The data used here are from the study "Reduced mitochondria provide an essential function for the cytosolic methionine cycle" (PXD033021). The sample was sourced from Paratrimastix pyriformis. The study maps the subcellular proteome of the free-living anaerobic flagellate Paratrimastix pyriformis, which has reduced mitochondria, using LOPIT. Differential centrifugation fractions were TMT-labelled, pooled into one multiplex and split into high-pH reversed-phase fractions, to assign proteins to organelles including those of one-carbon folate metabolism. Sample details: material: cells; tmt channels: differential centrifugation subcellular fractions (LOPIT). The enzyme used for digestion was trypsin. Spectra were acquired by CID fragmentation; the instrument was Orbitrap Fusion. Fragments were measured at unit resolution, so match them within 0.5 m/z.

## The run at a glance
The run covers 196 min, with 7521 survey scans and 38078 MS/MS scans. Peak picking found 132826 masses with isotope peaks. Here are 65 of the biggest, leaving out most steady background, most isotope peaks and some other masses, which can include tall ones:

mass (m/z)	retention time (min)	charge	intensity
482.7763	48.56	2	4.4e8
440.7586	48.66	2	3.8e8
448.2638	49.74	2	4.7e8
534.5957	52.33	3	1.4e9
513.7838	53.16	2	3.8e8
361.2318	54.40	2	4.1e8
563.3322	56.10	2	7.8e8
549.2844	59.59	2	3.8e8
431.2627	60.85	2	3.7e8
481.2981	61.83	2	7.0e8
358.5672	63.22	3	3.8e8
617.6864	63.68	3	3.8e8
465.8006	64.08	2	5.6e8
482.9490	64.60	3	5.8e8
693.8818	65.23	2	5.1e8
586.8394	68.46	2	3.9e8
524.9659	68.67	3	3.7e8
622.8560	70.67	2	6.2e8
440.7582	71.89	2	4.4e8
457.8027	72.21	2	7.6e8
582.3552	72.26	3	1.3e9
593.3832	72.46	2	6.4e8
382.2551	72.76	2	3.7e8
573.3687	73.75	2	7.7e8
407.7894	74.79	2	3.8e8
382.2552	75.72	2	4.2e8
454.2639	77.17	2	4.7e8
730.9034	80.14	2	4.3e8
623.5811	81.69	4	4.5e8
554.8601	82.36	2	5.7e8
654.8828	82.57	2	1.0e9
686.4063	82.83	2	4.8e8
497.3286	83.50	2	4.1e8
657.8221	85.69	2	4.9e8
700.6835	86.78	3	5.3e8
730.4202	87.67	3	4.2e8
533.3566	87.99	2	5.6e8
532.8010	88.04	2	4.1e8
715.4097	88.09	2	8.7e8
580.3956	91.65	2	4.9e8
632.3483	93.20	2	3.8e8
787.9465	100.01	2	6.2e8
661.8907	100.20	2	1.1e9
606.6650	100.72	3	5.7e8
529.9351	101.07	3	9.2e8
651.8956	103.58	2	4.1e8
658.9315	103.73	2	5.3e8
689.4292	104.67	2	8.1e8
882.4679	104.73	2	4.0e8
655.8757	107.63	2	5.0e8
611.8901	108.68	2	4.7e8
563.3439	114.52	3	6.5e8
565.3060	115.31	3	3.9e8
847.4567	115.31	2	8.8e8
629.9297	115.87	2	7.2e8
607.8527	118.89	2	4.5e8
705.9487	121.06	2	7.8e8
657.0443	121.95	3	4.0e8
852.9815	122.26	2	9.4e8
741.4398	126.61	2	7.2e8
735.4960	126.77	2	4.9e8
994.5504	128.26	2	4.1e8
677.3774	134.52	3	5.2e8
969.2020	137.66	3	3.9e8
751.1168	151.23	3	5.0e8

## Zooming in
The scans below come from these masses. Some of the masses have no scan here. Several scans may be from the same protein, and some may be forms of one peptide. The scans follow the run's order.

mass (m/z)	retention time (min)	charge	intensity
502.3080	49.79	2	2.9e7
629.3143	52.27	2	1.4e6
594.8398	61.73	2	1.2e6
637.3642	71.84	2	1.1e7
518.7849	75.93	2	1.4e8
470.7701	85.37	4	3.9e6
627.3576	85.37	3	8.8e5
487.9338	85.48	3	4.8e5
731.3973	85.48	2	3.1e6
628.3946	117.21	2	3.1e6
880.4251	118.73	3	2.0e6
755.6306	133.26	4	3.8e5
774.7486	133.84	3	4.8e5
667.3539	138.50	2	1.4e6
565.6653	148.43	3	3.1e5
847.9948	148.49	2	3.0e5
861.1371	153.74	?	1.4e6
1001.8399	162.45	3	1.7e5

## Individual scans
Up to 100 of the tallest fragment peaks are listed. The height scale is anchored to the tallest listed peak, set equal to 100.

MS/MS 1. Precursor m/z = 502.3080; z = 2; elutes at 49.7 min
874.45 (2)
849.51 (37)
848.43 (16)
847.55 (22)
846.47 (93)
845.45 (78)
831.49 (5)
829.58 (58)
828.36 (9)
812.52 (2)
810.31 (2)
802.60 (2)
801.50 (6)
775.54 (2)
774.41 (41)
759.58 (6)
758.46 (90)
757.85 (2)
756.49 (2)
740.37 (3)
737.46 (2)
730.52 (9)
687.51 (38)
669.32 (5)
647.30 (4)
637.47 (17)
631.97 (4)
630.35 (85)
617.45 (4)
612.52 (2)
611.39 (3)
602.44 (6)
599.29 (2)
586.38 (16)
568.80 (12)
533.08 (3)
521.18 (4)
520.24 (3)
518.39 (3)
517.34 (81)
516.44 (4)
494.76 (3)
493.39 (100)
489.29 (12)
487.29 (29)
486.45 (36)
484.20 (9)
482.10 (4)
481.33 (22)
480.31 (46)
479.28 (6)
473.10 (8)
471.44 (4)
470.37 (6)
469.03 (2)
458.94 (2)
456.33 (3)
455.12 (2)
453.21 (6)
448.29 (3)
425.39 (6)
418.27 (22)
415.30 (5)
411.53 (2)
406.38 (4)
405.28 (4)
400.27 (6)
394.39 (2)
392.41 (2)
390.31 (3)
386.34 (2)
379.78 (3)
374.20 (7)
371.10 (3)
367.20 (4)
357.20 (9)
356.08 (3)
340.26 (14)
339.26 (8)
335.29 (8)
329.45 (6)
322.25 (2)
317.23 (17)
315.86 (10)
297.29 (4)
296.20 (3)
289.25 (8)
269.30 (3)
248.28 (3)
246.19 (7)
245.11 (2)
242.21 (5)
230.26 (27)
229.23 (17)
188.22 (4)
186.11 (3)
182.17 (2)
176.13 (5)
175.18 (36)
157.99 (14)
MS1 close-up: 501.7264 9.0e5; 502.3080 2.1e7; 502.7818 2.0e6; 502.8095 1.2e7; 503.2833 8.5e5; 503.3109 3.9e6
Assignment: [TMT6plex]-STVLQAR
Reliability: 0.99
Fragment annotation:
- y1, 175.18
- y2, 246.19
- y3, 374.20
- y4, 487.29
- y5, 586.38
- y6, 687.51
- b1, 317.23
- b2, 418.27
- b3, 517.34
- b4, 630.35
- b5, 758.46
- b6, 829.58
- y2-NH3, 229.23
- y3-NH3, 357.20
- b2-H2O, 400.27
- b6-NH3, 812.52
- a1, 289.25
- a2, 390.31
- a3, 489.29
- a5, 730.52
- precursor-H2O²⁺, 493.39
- b3 iso1, 518.39
- b5 iso1, 759.58

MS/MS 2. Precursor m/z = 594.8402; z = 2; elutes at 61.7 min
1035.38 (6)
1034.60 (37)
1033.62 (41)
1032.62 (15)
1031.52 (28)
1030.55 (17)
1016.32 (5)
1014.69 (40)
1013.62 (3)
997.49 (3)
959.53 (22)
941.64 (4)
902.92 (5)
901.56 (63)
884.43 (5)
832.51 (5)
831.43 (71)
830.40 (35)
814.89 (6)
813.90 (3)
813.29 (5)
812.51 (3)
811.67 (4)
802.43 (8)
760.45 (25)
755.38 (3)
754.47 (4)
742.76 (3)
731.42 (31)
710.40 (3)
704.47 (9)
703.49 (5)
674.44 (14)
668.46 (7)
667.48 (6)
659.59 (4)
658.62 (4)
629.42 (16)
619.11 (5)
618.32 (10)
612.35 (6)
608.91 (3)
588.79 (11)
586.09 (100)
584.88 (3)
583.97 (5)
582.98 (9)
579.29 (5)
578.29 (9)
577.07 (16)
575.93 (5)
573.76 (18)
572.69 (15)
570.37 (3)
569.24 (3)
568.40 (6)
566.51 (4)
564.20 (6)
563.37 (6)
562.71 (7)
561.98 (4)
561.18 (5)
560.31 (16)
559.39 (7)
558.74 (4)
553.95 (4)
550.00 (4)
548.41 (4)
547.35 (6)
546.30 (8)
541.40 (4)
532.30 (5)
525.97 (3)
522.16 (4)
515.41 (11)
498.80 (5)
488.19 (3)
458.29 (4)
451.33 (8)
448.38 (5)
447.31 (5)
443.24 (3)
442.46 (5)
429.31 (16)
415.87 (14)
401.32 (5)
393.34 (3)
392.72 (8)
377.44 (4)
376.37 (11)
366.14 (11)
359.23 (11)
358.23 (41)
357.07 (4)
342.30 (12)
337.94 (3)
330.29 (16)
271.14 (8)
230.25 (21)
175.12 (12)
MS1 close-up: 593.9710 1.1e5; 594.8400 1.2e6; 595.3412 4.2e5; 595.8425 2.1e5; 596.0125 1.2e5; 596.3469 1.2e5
Assignment: [TMT6plex]-QAMNGVAIR
Reliability: 0.99
Fragment annotation:
- y1, 175.12
- y4, 458.29
- y5, 515.41
- y6, 629.42
- y7, 760.45
- y8, 831.43
- b1, 358.23
- b2, 429.31
- b3, 560.31
- b4, 674.44
- b5, 731.42
- b6, 830.40
- b7, 901.56
- b8, 1014.69
- y3-NH3, 342.30
- y6-NH3, 612.35
- b7-NH3, 884.43
- b8-NH3, 997.49
- a1, 330.29
- a2, 401.32
- a3, 532.30
- precursor-H2O²⁺, 586.09
- b3 iso1, 561.18
- y8 iso1, 832.51

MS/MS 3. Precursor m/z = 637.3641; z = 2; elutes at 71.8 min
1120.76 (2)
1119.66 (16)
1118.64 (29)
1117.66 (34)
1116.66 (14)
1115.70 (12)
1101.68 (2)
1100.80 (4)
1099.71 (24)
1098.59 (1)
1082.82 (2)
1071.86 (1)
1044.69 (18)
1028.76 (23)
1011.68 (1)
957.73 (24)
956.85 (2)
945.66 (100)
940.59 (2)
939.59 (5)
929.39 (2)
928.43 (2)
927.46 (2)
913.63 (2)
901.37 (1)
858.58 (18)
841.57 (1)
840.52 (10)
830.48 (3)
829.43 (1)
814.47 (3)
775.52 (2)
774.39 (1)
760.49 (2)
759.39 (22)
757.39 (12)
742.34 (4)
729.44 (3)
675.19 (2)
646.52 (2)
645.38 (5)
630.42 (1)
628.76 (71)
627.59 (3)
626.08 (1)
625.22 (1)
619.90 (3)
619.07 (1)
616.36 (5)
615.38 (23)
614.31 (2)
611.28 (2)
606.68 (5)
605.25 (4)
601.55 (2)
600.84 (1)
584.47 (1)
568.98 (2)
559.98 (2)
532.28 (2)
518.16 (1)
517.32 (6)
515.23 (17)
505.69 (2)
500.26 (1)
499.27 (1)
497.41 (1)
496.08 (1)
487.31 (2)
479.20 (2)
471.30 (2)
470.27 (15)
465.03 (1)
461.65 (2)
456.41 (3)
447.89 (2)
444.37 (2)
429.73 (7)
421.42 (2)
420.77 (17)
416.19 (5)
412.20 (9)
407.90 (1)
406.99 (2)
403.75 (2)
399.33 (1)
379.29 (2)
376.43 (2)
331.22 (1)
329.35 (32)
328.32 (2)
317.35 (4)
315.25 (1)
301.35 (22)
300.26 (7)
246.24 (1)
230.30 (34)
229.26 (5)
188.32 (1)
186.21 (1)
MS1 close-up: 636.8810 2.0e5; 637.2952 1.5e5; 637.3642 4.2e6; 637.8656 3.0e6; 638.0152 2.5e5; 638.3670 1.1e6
Assignment: [TMT6plex]-VWNQTVAAR
Reliability: 0.99
Fragment annotation:
- y3, 317.35
- y5, 517.32
- y6, 645.38
- y7, 759.39
- y8, 945.66
- b1, 329.35
- b2, 515.23
- b4, 757.39
- b5, 858.58
- b6, 957.73
- b7, 1028.76
- b8, 1099.71
- y2-NH3, 229.26
- y3-NH3, 300.26
- y6-H2O, 627.59
- b5-H2O, 840.52
- b6-H2O, 939.59
- a1, 301.35
- a2, 487.31
- a4, 729.44
- a5, 830.48
- precursor-H2O²⁺, 628.76
- y5 iso1, 518.16
- y6 iso1, 646.52
- y7 iso1, 760.49
- b8 iso1, 1100.80

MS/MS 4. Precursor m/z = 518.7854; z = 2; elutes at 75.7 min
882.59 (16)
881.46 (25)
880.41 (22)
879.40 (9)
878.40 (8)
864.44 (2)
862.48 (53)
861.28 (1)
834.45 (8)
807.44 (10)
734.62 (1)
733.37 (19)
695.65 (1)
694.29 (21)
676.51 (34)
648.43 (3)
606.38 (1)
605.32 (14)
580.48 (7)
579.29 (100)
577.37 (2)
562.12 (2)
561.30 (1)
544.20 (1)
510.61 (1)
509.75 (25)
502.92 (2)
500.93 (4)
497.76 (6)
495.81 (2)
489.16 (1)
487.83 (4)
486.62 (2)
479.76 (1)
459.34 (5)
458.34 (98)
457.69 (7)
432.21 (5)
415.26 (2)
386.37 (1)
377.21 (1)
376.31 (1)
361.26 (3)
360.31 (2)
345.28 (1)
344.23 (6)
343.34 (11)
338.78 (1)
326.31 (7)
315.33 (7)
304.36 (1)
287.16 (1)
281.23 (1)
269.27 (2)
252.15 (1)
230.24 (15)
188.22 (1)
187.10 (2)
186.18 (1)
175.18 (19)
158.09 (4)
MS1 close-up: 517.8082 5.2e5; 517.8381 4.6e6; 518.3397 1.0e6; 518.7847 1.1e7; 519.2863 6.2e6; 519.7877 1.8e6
Assignment: [TMT6plex]-IDFAGER
Reliability: 0.99
Fragment annotation:
- y1, 175.18
- y3, 361.26
- y4, 432.21
- y5, 579.29
- y6, 694.29
- b1, 343.34
- b2, 458.34
- b3, 605.32
- b4, 676.51
- b5, 733.37
- b6, 862.48
- y1-NH3, 158.09
- a1, 315.33
- a4, 648.43
- a6, 834.45
- precursor-H2O²⁺, 509.75
- b2 iso1, 459.34
- y5 iso1, 580.48
- b3 iso1, 606.38

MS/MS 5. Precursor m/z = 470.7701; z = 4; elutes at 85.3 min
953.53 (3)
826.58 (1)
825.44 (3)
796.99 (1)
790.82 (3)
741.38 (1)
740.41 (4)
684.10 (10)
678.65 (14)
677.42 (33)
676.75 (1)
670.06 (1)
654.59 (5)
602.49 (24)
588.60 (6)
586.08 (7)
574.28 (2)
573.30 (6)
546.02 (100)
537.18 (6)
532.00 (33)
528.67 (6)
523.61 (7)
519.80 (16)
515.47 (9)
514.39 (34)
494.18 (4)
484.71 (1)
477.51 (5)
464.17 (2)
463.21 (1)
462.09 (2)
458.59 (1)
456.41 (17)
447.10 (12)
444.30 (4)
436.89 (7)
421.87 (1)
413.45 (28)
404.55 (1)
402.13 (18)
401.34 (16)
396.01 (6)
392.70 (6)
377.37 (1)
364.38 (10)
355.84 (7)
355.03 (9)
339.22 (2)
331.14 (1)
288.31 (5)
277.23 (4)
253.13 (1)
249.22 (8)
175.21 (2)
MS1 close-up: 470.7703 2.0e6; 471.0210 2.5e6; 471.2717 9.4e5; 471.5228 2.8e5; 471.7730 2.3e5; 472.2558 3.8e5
Assignment: [TMT6plex]-TIEHDQHIYLLIR
Reliability: 0.99
Fragment annotation:
- y1, 175.21
- y2, 288.31
- y3, 401.34
- y4, 514.39
- y5, 677.42
- y8²⁺, 528.67
- y9²⁺, 586.08
- y10²⁺, 654.59
- b2, 444.30
- b3, 573.30
- b5, 825.44
- b5²⁺, 413.45
- b6, 953.53
- b6²⁺, 477.51
- b7²⁺, 546.02
- b7³⁺, 364.38
- b8²⁺, 602.49
- b8³⁺, 402.13
- b9²⁺, 684.10
- b9³⁺, 456.41
- b10²⁺, 740.41
- b11³⁺, 532.00
- y8-NH3²⁺ or y8-H2O²⁺, 519.80
- y4 iso1, 515.47
- b3 iso1, 574.28
- b5 iso1, 826.58

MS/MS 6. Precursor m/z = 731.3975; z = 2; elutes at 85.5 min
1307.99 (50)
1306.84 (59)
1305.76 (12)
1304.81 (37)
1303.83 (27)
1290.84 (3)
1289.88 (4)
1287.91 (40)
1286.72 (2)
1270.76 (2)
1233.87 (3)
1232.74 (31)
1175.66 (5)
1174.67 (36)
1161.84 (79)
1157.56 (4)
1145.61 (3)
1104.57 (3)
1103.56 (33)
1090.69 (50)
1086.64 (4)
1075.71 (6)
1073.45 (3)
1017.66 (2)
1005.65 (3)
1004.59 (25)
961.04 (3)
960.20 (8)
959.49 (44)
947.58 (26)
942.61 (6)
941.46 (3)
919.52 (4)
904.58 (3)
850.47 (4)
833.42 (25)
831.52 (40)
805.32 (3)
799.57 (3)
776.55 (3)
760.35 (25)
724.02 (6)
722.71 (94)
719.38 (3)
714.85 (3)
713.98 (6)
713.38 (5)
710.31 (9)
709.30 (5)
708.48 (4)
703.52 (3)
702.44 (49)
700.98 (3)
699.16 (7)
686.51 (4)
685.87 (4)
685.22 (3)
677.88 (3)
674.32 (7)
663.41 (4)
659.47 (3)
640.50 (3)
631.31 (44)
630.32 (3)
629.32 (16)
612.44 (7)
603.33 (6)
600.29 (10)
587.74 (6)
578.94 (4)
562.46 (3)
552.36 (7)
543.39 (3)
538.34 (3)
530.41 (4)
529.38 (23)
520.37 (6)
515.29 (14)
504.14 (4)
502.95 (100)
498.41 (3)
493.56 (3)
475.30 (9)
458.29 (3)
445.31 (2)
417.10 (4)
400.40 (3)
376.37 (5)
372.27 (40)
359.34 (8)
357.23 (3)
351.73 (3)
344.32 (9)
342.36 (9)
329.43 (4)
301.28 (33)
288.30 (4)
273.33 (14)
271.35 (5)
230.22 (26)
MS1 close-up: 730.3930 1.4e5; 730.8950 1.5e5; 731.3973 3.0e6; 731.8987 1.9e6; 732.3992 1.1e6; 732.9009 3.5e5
Relative to scan 2, the neutral mass is about 273.11 Da heavier. Shared peaks include scan 2's y4, y5, y6, y7 and y8. Moved by the same mass: that scan's b1 to 631.31 (b4 here), b2 to 702.44 (b5 here), b3 to 833.42 (b6 here), b4 to 947.58 (b7 here), b5 to 1004.59 (b8 here).
Assignment: [TMT6plex]-AAMQAMNGVAIR
Reliability: 0.99
Fragment annotation:
- y2, 288.30
- y3, 359.34
- y4, 458.29
- y5, 515.29
- y6, 629.32
- y7, 760.35
- y8, 831.52
- y9, 959.49
- y10, 1090.69
- y11, 1161.84
- b1, 301.28
- b2, 372.27
- b4, 631.31
- b5, 702.44
- b6, 833.42
- b7, 947.58
- b8, 1004.59
- b9, 1103.56
- b10, 1174.67
- b11, 1287.91
- y3-NH3, 342.36
- y5-NH3, 498.41
- y6-NH3, 612.44
- y9-NH3, 942.61
- b9-NH3, 1086.64
- b10-NH3, 1157.56
- b11-NH3, 1270.76
- a1, 273.33
- a2, 344.32
- a3, 475.30
- a4, 603.33
- precursor-H2O²⁺, 722.71
- y6 iso1, 630.32
- b5 iso1, 703.52
- b8 iso1, 1005.65
- b9 iso1, 1104.57
- b10 iso1, 1175.66

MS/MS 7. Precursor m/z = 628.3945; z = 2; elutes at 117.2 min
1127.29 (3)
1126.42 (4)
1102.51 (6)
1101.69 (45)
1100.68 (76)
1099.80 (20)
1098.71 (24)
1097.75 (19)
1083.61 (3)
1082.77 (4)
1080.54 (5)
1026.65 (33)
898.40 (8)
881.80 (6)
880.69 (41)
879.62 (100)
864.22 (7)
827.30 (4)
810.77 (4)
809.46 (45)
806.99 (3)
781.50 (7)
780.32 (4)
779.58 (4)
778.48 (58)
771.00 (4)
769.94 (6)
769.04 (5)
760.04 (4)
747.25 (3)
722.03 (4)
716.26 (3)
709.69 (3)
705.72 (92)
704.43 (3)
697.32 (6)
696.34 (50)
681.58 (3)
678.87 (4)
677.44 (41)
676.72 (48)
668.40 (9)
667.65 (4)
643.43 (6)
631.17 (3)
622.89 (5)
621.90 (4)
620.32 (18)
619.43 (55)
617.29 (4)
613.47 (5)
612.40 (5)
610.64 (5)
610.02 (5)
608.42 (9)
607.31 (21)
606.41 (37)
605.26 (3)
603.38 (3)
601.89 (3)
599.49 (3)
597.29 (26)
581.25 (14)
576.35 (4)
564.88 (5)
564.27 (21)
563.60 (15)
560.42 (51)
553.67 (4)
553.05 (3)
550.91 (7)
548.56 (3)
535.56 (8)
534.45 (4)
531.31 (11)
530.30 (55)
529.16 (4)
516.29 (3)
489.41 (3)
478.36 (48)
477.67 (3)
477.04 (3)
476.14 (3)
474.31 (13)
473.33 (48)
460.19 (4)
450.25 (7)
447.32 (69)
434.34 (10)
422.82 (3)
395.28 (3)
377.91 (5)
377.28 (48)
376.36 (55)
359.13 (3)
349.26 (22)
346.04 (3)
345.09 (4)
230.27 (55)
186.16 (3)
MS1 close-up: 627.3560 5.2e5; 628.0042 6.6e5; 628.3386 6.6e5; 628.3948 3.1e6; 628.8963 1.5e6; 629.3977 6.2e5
Assignment: [TMT6plex]-FTFALAK[TMT6plex]
Reliability: 0.99
Fragment annotation:
- y1, 376.36
- y2, 447.32
- y3, 560.42
- y5, 778.48
- y6, 879.62
- b2, 478.36
- b4, 696.34
- b5, 809.46
- a1, 349.26
- a2, 450.25
- a3, 597.29
- a4, 668.40
- a5, 781.50
- precursor-H2O²⁺, 619.43
- b4 iso1, 697.32
- y5 iso1, 779.58
- y6 iso1, 880.69

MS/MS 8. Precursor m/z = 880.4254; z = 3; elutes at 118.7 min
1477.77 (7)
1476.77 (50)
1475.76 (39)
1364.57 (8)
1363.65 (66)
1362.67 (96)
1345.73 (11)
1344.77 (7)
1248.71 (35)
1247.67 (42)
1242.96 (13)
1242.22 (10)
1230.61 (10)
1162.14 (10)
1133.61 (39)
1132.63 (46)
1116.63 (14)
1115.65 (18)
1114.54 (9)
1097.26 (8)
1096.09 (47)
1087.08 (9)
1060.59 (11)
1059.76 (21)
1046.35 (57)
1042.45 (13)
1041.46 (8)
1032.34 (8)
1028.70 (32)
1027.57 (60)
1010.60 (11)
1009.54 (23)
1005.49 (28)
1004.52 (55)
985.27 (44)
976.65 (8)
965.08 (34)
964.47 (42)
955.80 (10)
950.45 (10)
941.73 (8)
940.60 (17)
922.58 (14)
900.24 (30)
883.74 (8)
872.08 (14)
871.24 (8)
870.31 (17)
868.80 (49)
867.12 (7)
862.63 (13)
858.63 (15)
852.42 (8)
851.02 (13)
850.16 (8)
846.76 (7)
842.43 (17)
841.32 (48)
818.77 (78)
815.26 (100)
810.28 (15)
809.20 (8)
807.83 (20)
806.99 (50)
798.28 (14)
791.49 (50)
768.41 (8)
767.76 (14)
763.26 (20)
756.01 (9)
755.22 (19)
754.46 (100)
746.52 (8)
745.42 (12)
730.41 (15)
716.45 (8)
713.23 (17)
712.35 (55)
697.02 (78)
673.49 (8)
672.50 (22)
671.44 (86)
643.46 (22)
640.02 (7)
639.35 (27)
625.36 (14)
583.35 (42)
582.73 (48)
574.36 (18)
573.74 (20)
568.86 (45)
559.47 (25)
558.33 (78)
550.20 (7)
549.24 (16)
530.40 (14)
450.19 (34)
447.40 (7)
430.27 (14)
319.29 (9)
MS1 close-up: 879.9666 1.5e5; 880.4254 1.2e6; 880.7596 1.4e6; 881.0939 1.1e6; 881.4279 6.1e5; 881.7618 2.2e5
Assignment: [TMT6plex]-SLQLPDGSHLDDQYEYVMSGR
Reliability: 0.99
Fragment annotation:
- y3, 319.29
- y4, 450.19
- y5, 549.24
- y6, 712.35
- y7, 841.32
- y8, 1004.52
- y9, 1132.63
- y10, 1247.67
- y11, 1362.67
- y12, 1475.76
- y13²⁺, 806.99
- y17²⁺, 985.27
- y18²⁺, 1041.46
- y20²⁺, 1162.14
- b2, 430.27
- b3, 558.33
- b4, 671.44
- b5, 768.41
- b6, 883.74
- b7, 940.60
- b8, 1027.57
- b9²⁺, 582.73
- b10²⁺, 639.35
- b11²⁺, 697.02
- b12²⁺, 754.46
- b13²⁺, 818.77
- b14²⁺, 900.24
- b15²⁺, 964.47
- b16²⁺, 1046.35
- y9-H2O, 1114.54
- y18-H2O²⁺, 1032.34
- b7-H2O, 922.58
- b8-H2O, 1009.54
- b12-H2O²⁺, 745.42
- a3, 530.40
- y5 iso1, 550.20
- b3 iso1, 559.47
- b4 iso1, 672.50
- y6 iso1, 713.23
- y7 iso1, 842.43
- b7 iso1, 941.73
- y8 iso1, 1005.49
- b8-H2O iso1, 1010.60
- b8 iso1, 1028.70
- y9 iso1, 1133.61
- y10 iso1, 1248.71
- y11 iso1, 1363.65

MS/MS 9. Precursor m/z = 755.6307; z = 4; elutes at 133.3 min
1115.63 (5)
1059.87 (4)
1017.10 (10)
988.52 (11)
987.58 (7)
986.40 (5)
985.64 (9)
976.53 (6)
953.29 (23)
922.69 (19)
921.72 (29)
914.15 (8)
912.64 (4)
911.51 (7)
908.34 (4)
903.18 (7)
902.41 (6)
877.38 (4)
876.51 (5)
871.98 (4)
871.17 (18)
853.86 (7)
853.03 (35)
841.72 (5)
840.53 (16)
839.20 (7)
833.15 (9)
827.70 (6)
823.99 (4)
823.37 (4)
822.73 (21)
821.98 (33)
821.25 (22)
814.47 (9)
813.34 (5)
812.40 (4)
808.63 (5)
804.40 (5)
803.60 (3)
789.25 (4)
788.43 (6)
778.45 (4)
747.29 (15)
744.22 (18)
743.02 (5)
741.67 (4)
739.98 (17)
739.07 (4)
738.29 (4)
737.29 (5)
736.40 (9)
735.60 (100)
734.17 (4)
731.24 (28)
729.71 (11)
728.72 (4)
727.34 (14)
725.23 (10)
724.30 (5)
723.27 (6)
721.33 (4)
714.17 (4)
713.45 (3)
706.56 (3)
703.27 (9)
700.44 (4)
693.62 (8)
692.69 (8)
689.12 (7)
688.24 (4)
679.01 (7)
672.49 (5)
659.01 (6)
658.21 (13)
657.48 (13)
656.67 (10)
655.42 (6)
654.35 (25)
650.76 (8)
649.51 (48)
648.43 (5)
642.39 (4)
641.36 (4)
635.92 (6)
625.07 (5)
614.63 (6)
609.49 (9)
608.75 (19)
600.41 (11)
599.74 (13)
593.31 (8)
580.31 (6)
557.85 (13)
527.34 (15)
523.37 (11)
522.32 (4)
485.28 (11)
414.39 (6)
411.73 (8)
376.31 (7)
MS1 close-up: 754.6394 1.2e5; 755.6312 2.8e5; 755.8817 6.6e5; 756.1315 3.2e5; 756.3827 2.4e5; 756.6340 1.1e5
Assignment: [TMT6plex]-GFGYVSFQTVEQAQAAM[Oxidation]QAMNGVAIR
Reliability: 0.70
Close rivals: [TMT6plex]-GFGYVSFQTVEQAQAAMQAM[Oxidation]NGVAIR, 0.20
Fragment annotation, assuming the first:
- y16²⁺, 853.03
- y18²⁺, 953.29
- y19²⁺, 1017.10
- b4, 654.35
- b6, 840.53
- b7, 987.58
- b8, 1115.63
- b13²⁺, 821.98
- y8-NH3, 814.47
- b5-H2O, 735.60
- b4 iso1, 655.42
- b6 iso1, 841.72

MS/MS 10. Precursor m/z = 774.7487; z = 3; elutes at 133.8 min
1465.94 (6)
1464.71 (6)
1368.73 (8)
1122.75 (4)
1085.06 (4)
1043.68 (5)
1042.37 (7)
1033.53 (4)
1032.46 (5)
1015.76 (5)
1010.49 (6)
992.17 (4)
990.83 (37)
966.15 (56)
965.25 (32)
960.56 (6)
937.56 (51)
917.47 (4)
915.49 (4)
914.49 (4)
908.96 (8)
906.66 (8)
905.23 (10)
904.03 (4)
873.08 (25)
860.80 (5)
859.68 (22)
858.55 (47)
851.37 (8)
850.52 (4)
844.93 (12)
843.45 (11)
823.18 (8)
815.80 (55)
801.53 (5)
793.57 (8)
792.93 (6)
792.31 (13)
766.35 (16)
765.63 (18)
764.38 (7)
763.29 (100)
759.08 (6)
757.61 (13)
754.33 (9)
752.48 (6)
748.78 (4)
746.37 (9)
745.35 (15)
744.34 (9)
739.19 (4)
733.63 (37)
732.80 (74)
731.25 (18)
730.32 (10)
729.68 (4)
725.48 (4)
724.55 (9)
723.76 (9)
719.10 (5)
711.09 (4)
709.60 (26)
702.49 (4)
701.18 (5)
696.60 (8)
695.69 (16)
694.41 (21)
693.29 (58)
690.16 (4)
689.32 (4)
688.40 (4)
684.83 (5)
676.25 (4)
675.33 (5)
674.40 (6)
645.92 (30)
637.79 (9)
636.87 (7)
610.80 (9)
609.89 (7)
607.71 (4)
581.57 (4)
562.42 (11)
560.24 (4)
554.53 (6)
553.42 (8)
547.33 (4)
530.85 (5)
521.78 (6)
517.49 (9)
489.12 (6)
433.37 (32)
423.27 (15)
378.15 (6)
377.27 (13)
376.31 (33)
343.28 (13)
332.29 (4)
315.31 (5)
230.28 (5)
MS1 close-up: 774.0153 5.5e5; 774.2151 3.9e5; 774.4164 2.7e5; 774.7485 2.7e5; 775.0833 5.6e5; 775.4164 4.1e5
Assignment: [TMT6plex]-IPYAALPPLDHLVPC[Carbamidomethyl]TC[Carbamidomethyl]R
Reliability: 0.95
Fragment annotation:
- y5, 693.29
- y6, 792.31
- y7, 905.23
- y8, 1042.37
- y12, 1464.71
- y12²⁺, 732.80
- y17²⁺, 990.83
- b1, 343.28
- b4, 674.40
- b5, 745.35
- b6, 858.55
- b11²⁺, 709.60
- b12²⁺, 766.35
- b13²⁺, 815.80
- b7-H2O, 937.56
- a1, 315.31
- y5 iso1, 694.41
- b5 iso1, 746.37
- b6 iso1, 859.68

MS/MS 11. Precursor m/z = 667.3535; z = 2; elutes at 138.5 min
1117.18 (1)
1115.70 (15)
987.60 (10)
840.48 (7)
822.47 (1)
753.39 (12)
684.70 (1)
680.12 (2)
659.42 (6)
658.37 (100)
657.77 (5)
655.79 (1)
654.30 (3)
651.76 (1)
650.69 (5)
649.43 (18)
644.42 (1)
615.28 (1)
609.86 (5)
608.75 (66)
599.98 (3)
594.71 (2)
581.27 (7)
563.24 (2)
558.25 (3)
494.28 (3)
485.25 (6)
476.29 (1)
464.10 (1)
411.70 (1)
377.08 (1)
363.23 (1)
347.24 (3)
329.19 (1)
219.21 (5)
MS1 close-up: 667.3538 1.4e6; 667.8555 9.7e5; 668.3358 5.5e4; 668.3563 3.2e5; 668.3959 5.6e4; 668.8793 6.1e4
Assignment: [TMT6plex]-GFGYVSFQTV
Reliability: 0.99
Fragment annotation:
- y2, 219.21
- y3, 347.24
- y4, 494.28
- y5, 581.27
- b4, 654.30
- b5, 753.39
- b6, 840.48
- b7, 987.60
- b8, 1115.70
- b6-H2O, 822.47
- precursor-H2O²⁺, 658.37

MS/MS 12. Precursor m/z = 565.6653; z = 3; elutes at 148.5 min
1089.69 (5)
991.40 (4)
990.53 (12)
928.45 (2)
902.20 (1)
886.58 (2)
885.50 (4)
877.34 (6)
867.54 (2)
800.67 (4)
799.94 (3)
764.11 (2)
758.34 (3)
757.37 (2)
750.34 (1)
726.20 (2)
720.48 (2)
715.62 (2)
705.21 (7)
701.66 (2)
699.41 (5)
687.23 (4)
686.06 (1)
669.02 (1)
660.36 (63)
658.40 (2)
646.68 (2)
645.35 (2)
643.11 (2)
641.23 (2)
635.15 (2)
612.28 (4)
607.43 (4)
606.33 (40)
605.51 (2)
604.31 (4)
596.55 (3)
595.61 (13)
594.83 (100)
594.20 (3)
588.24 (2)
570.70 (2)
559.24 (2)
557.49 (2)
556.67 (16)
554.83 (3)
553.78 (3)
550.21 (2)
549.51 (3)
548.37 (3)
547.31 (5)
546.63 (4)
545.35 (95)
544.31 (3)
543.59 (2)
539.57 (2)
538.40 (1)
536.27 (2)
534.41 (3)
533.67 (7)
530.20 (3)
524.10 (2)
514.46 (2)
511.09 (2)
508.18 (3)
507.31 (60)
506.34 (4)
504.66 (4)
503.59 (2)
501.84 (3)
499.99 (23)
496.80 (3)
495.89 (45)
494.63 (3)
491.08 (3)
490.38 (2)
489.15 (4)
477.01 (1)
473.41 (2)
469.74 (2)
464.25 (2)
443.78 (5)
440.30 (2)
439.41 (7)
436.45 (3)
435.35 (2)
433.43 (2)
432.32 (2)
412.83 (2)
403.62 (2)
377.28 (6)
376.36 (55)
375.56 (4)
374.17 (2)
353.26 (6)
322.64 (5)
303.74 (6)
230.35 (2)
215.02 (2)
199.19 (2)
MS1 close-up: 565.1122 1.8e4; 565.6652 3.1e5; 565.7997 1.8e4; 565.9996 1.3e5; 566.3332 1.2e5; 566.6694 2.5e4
Assignment: [TMT6plex]-EFEELLVVMK[TMT6plex]
Reliability: 0.99
Fragment annotation:
- y1, 376.36
- y2, 507.31
- y3, 606.33
- b2, 506.34
- b5, 877.34
- b6, 990.53
- b6²⁺, 495.89
- b7, 1089.69
- b7²⁺, 545.35
- b8²⁺, 594.83
- b9²⁺, 660.36
- y1 iso1, 377.28
- y2 iso1, 508.18
- b6 iso1, 991.40

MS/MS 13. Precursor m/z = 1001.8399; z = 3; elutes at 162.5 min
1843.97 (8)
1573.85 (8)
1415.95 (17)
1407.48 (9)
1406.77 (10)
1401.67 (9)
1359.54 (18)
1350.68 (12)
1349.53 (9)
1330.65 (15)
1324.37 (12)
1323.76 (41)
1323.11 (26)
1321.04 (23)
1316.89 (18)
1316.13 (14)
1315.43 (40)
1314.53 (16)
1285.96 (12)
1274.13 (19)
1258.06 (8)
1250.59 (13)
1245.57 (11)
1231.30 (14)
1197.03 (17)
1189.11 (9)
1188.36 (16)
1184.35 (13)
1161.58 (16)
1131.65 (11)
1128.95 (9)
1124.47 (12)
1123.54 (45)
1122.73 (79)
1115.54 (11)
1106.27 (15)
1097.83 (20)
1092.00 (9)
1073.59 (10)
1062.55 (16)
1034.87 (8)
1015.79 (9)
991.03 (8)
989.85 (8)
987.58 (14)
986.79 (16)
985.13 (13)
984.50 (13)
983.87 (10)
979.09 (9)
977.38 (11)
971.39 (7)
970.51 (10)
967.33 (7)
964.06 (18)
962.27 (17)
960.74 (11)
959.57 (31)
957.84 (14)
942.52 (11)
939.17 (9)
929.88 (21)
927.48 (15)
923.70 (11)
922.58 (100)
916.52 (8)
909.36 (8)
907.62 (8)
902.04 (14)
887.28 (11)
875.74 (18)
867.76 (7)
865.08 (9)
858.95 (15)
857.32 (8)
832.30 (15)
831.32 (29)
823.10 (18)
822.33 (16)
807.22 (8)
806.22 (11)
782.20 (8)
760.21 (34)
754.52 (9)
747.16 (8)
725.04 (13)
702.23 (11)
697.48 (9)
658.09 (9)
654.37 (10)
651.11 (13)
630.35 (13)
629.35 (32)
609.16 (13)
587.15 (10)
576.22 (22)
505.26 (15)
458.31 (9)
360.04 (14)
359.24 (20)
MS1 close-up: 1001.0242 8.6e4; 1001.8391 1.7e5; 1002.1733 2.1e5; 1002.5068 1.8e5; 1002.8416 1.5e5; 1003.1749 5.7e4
Compared with scan 6, the neutral mass is about 1541.72 Da heavier. Recurring here: scan 6's y3, y4, y6, y7, y8, y9 and y11.
Assignment: [TMT6plex]-GFGYVSFQTVEQAQAAMQAMNGVAIR
Reliability: 0.99
Fragment annotation:
- y3, 359.24
- y4, 458.31
- y6, 629.35
- y7, 760.21
- y8, 831.32
- y9, 959.57
- y11, 1161.58
- y24²⁺, 1285.96
- y25²⁺, 1359.54
- b4, 654.37
- b8, 1115.54
- b10, 1315.43
- b19²⁺, 1122.73
- b23²⁺, 1323.11
- y9-NH3, 942.52
- b13²⁺ or b6-H2O, 822.33
- y6 iso1, 630.35
- y8 iso1, 832.30
- y9 iso1, 960.74

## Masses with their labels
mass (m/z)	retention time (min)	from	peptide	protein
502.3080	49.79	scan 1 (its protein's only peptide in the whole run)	[TMT6plex]-STVLQAR	Uncharacterized protein (A0ABQ8UKV5) (rests on one peptide)
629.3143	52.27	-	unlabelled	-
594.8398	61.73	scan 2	[TMT6plex]-QAMNGVAIR	Nucleolin S homeolog (A0ABQ8UBH7)
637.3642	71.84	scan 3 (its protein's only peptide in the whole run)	[TMT6plex]-VWNQTVAAR	PARP (A0ABQ8UUE4) (rests on one peptide)
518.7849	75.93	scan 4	[TMT6plex]-IDFAGER	Nucleolin S homeolog (A0ABQ8UBH7)
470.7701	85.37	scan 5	[TMT6plex]-TIEHDQHIYLLIR	RNA polymerase (A0ABQ8UP68)
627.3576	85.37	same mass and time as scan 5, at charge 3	[TMT6plex]-TIEHDQHIYLLIR	RNA polymerase (A0ABQ8UP68)
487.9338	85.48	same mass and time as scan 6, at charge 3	[TMT6plex]-AAMQAMNGVAIR	Nucleolin S homeolog (A0ABQ8UBH7)
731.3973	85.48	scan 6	[TMT6plex]-AAMQAMNGVAIR	Nucleolin S homeolog (A0ABQ8UBH7)
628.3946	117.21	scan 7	[TMT6plex]-FTFALAK[TMT6plex]	RNA polymerase (A0ABQ8UP68)
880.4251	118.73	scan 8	[TMT6plex]-SLQLPDGSHLDDQYEYVMSGR	RNA polymerase (A0ABQ8UP68)
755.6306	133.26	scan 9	[TMT6plex]-GFGYVSFQTVEQAQAAM[Oxidation]QAMNGVAIR (site uncertain)	Nucleolin S homeolog (A0ABQ8UBH7)
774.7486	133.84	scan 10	[TMT6plex]-IPYAALPPLDHLVPC[Carbamidomethyl]TC[Carbamidomethyl]R	Ribonucleases P/MRP protein subunit RPP40 (A0ABQ8URI4)
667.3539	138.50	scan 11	[TMT6plex]-GFGYVSFQTV	Nucleolin S homeolog (A0ABQ8UBH7)
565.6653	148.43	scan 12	[TMT6plex]-EFEELLVVMK[TMT6plex]	Ribonucleases P/MRP protein subunit RPP40 (A0ABQ8URI4)
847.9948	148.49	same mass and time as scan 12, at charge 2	[TMT6plex]-EFEELLVVMK[TMT6plex]	Ribonucleases P/MRP protein subunit RPP40 (A0ABQ8URI4)
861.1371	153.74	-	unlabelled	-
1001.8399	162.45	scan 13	[TMT6plex]-GFGYVSFQTVEQAQAAMQAMNGVAIR	Nucleolin S homeolog (A0ABQ8UBH7)

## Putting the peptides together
- Scans 2, 4, 6, 9, 11 and 13: 5 peptides of Nucleolin S homeolog (PAPYR_8034, A0ABQ8UBH7). These scans cover residues 498-523 and 529-535 of its 562 residues.
- Scans 5, 7 and 8: 3 peptides of RNA polymerase (PAPYR_3626, A0ABQ8UP68). These scans cover residues 139-166 and 200-212 of its 216 residues.
- Scans 10 and 12: 2 peptides of Ribonucleases P/MRP protein subunit RPP40 (PAPYR_2022, A0ABQ8URI4). These scans cover residues 32-41 and 200-217 of its 495 residues.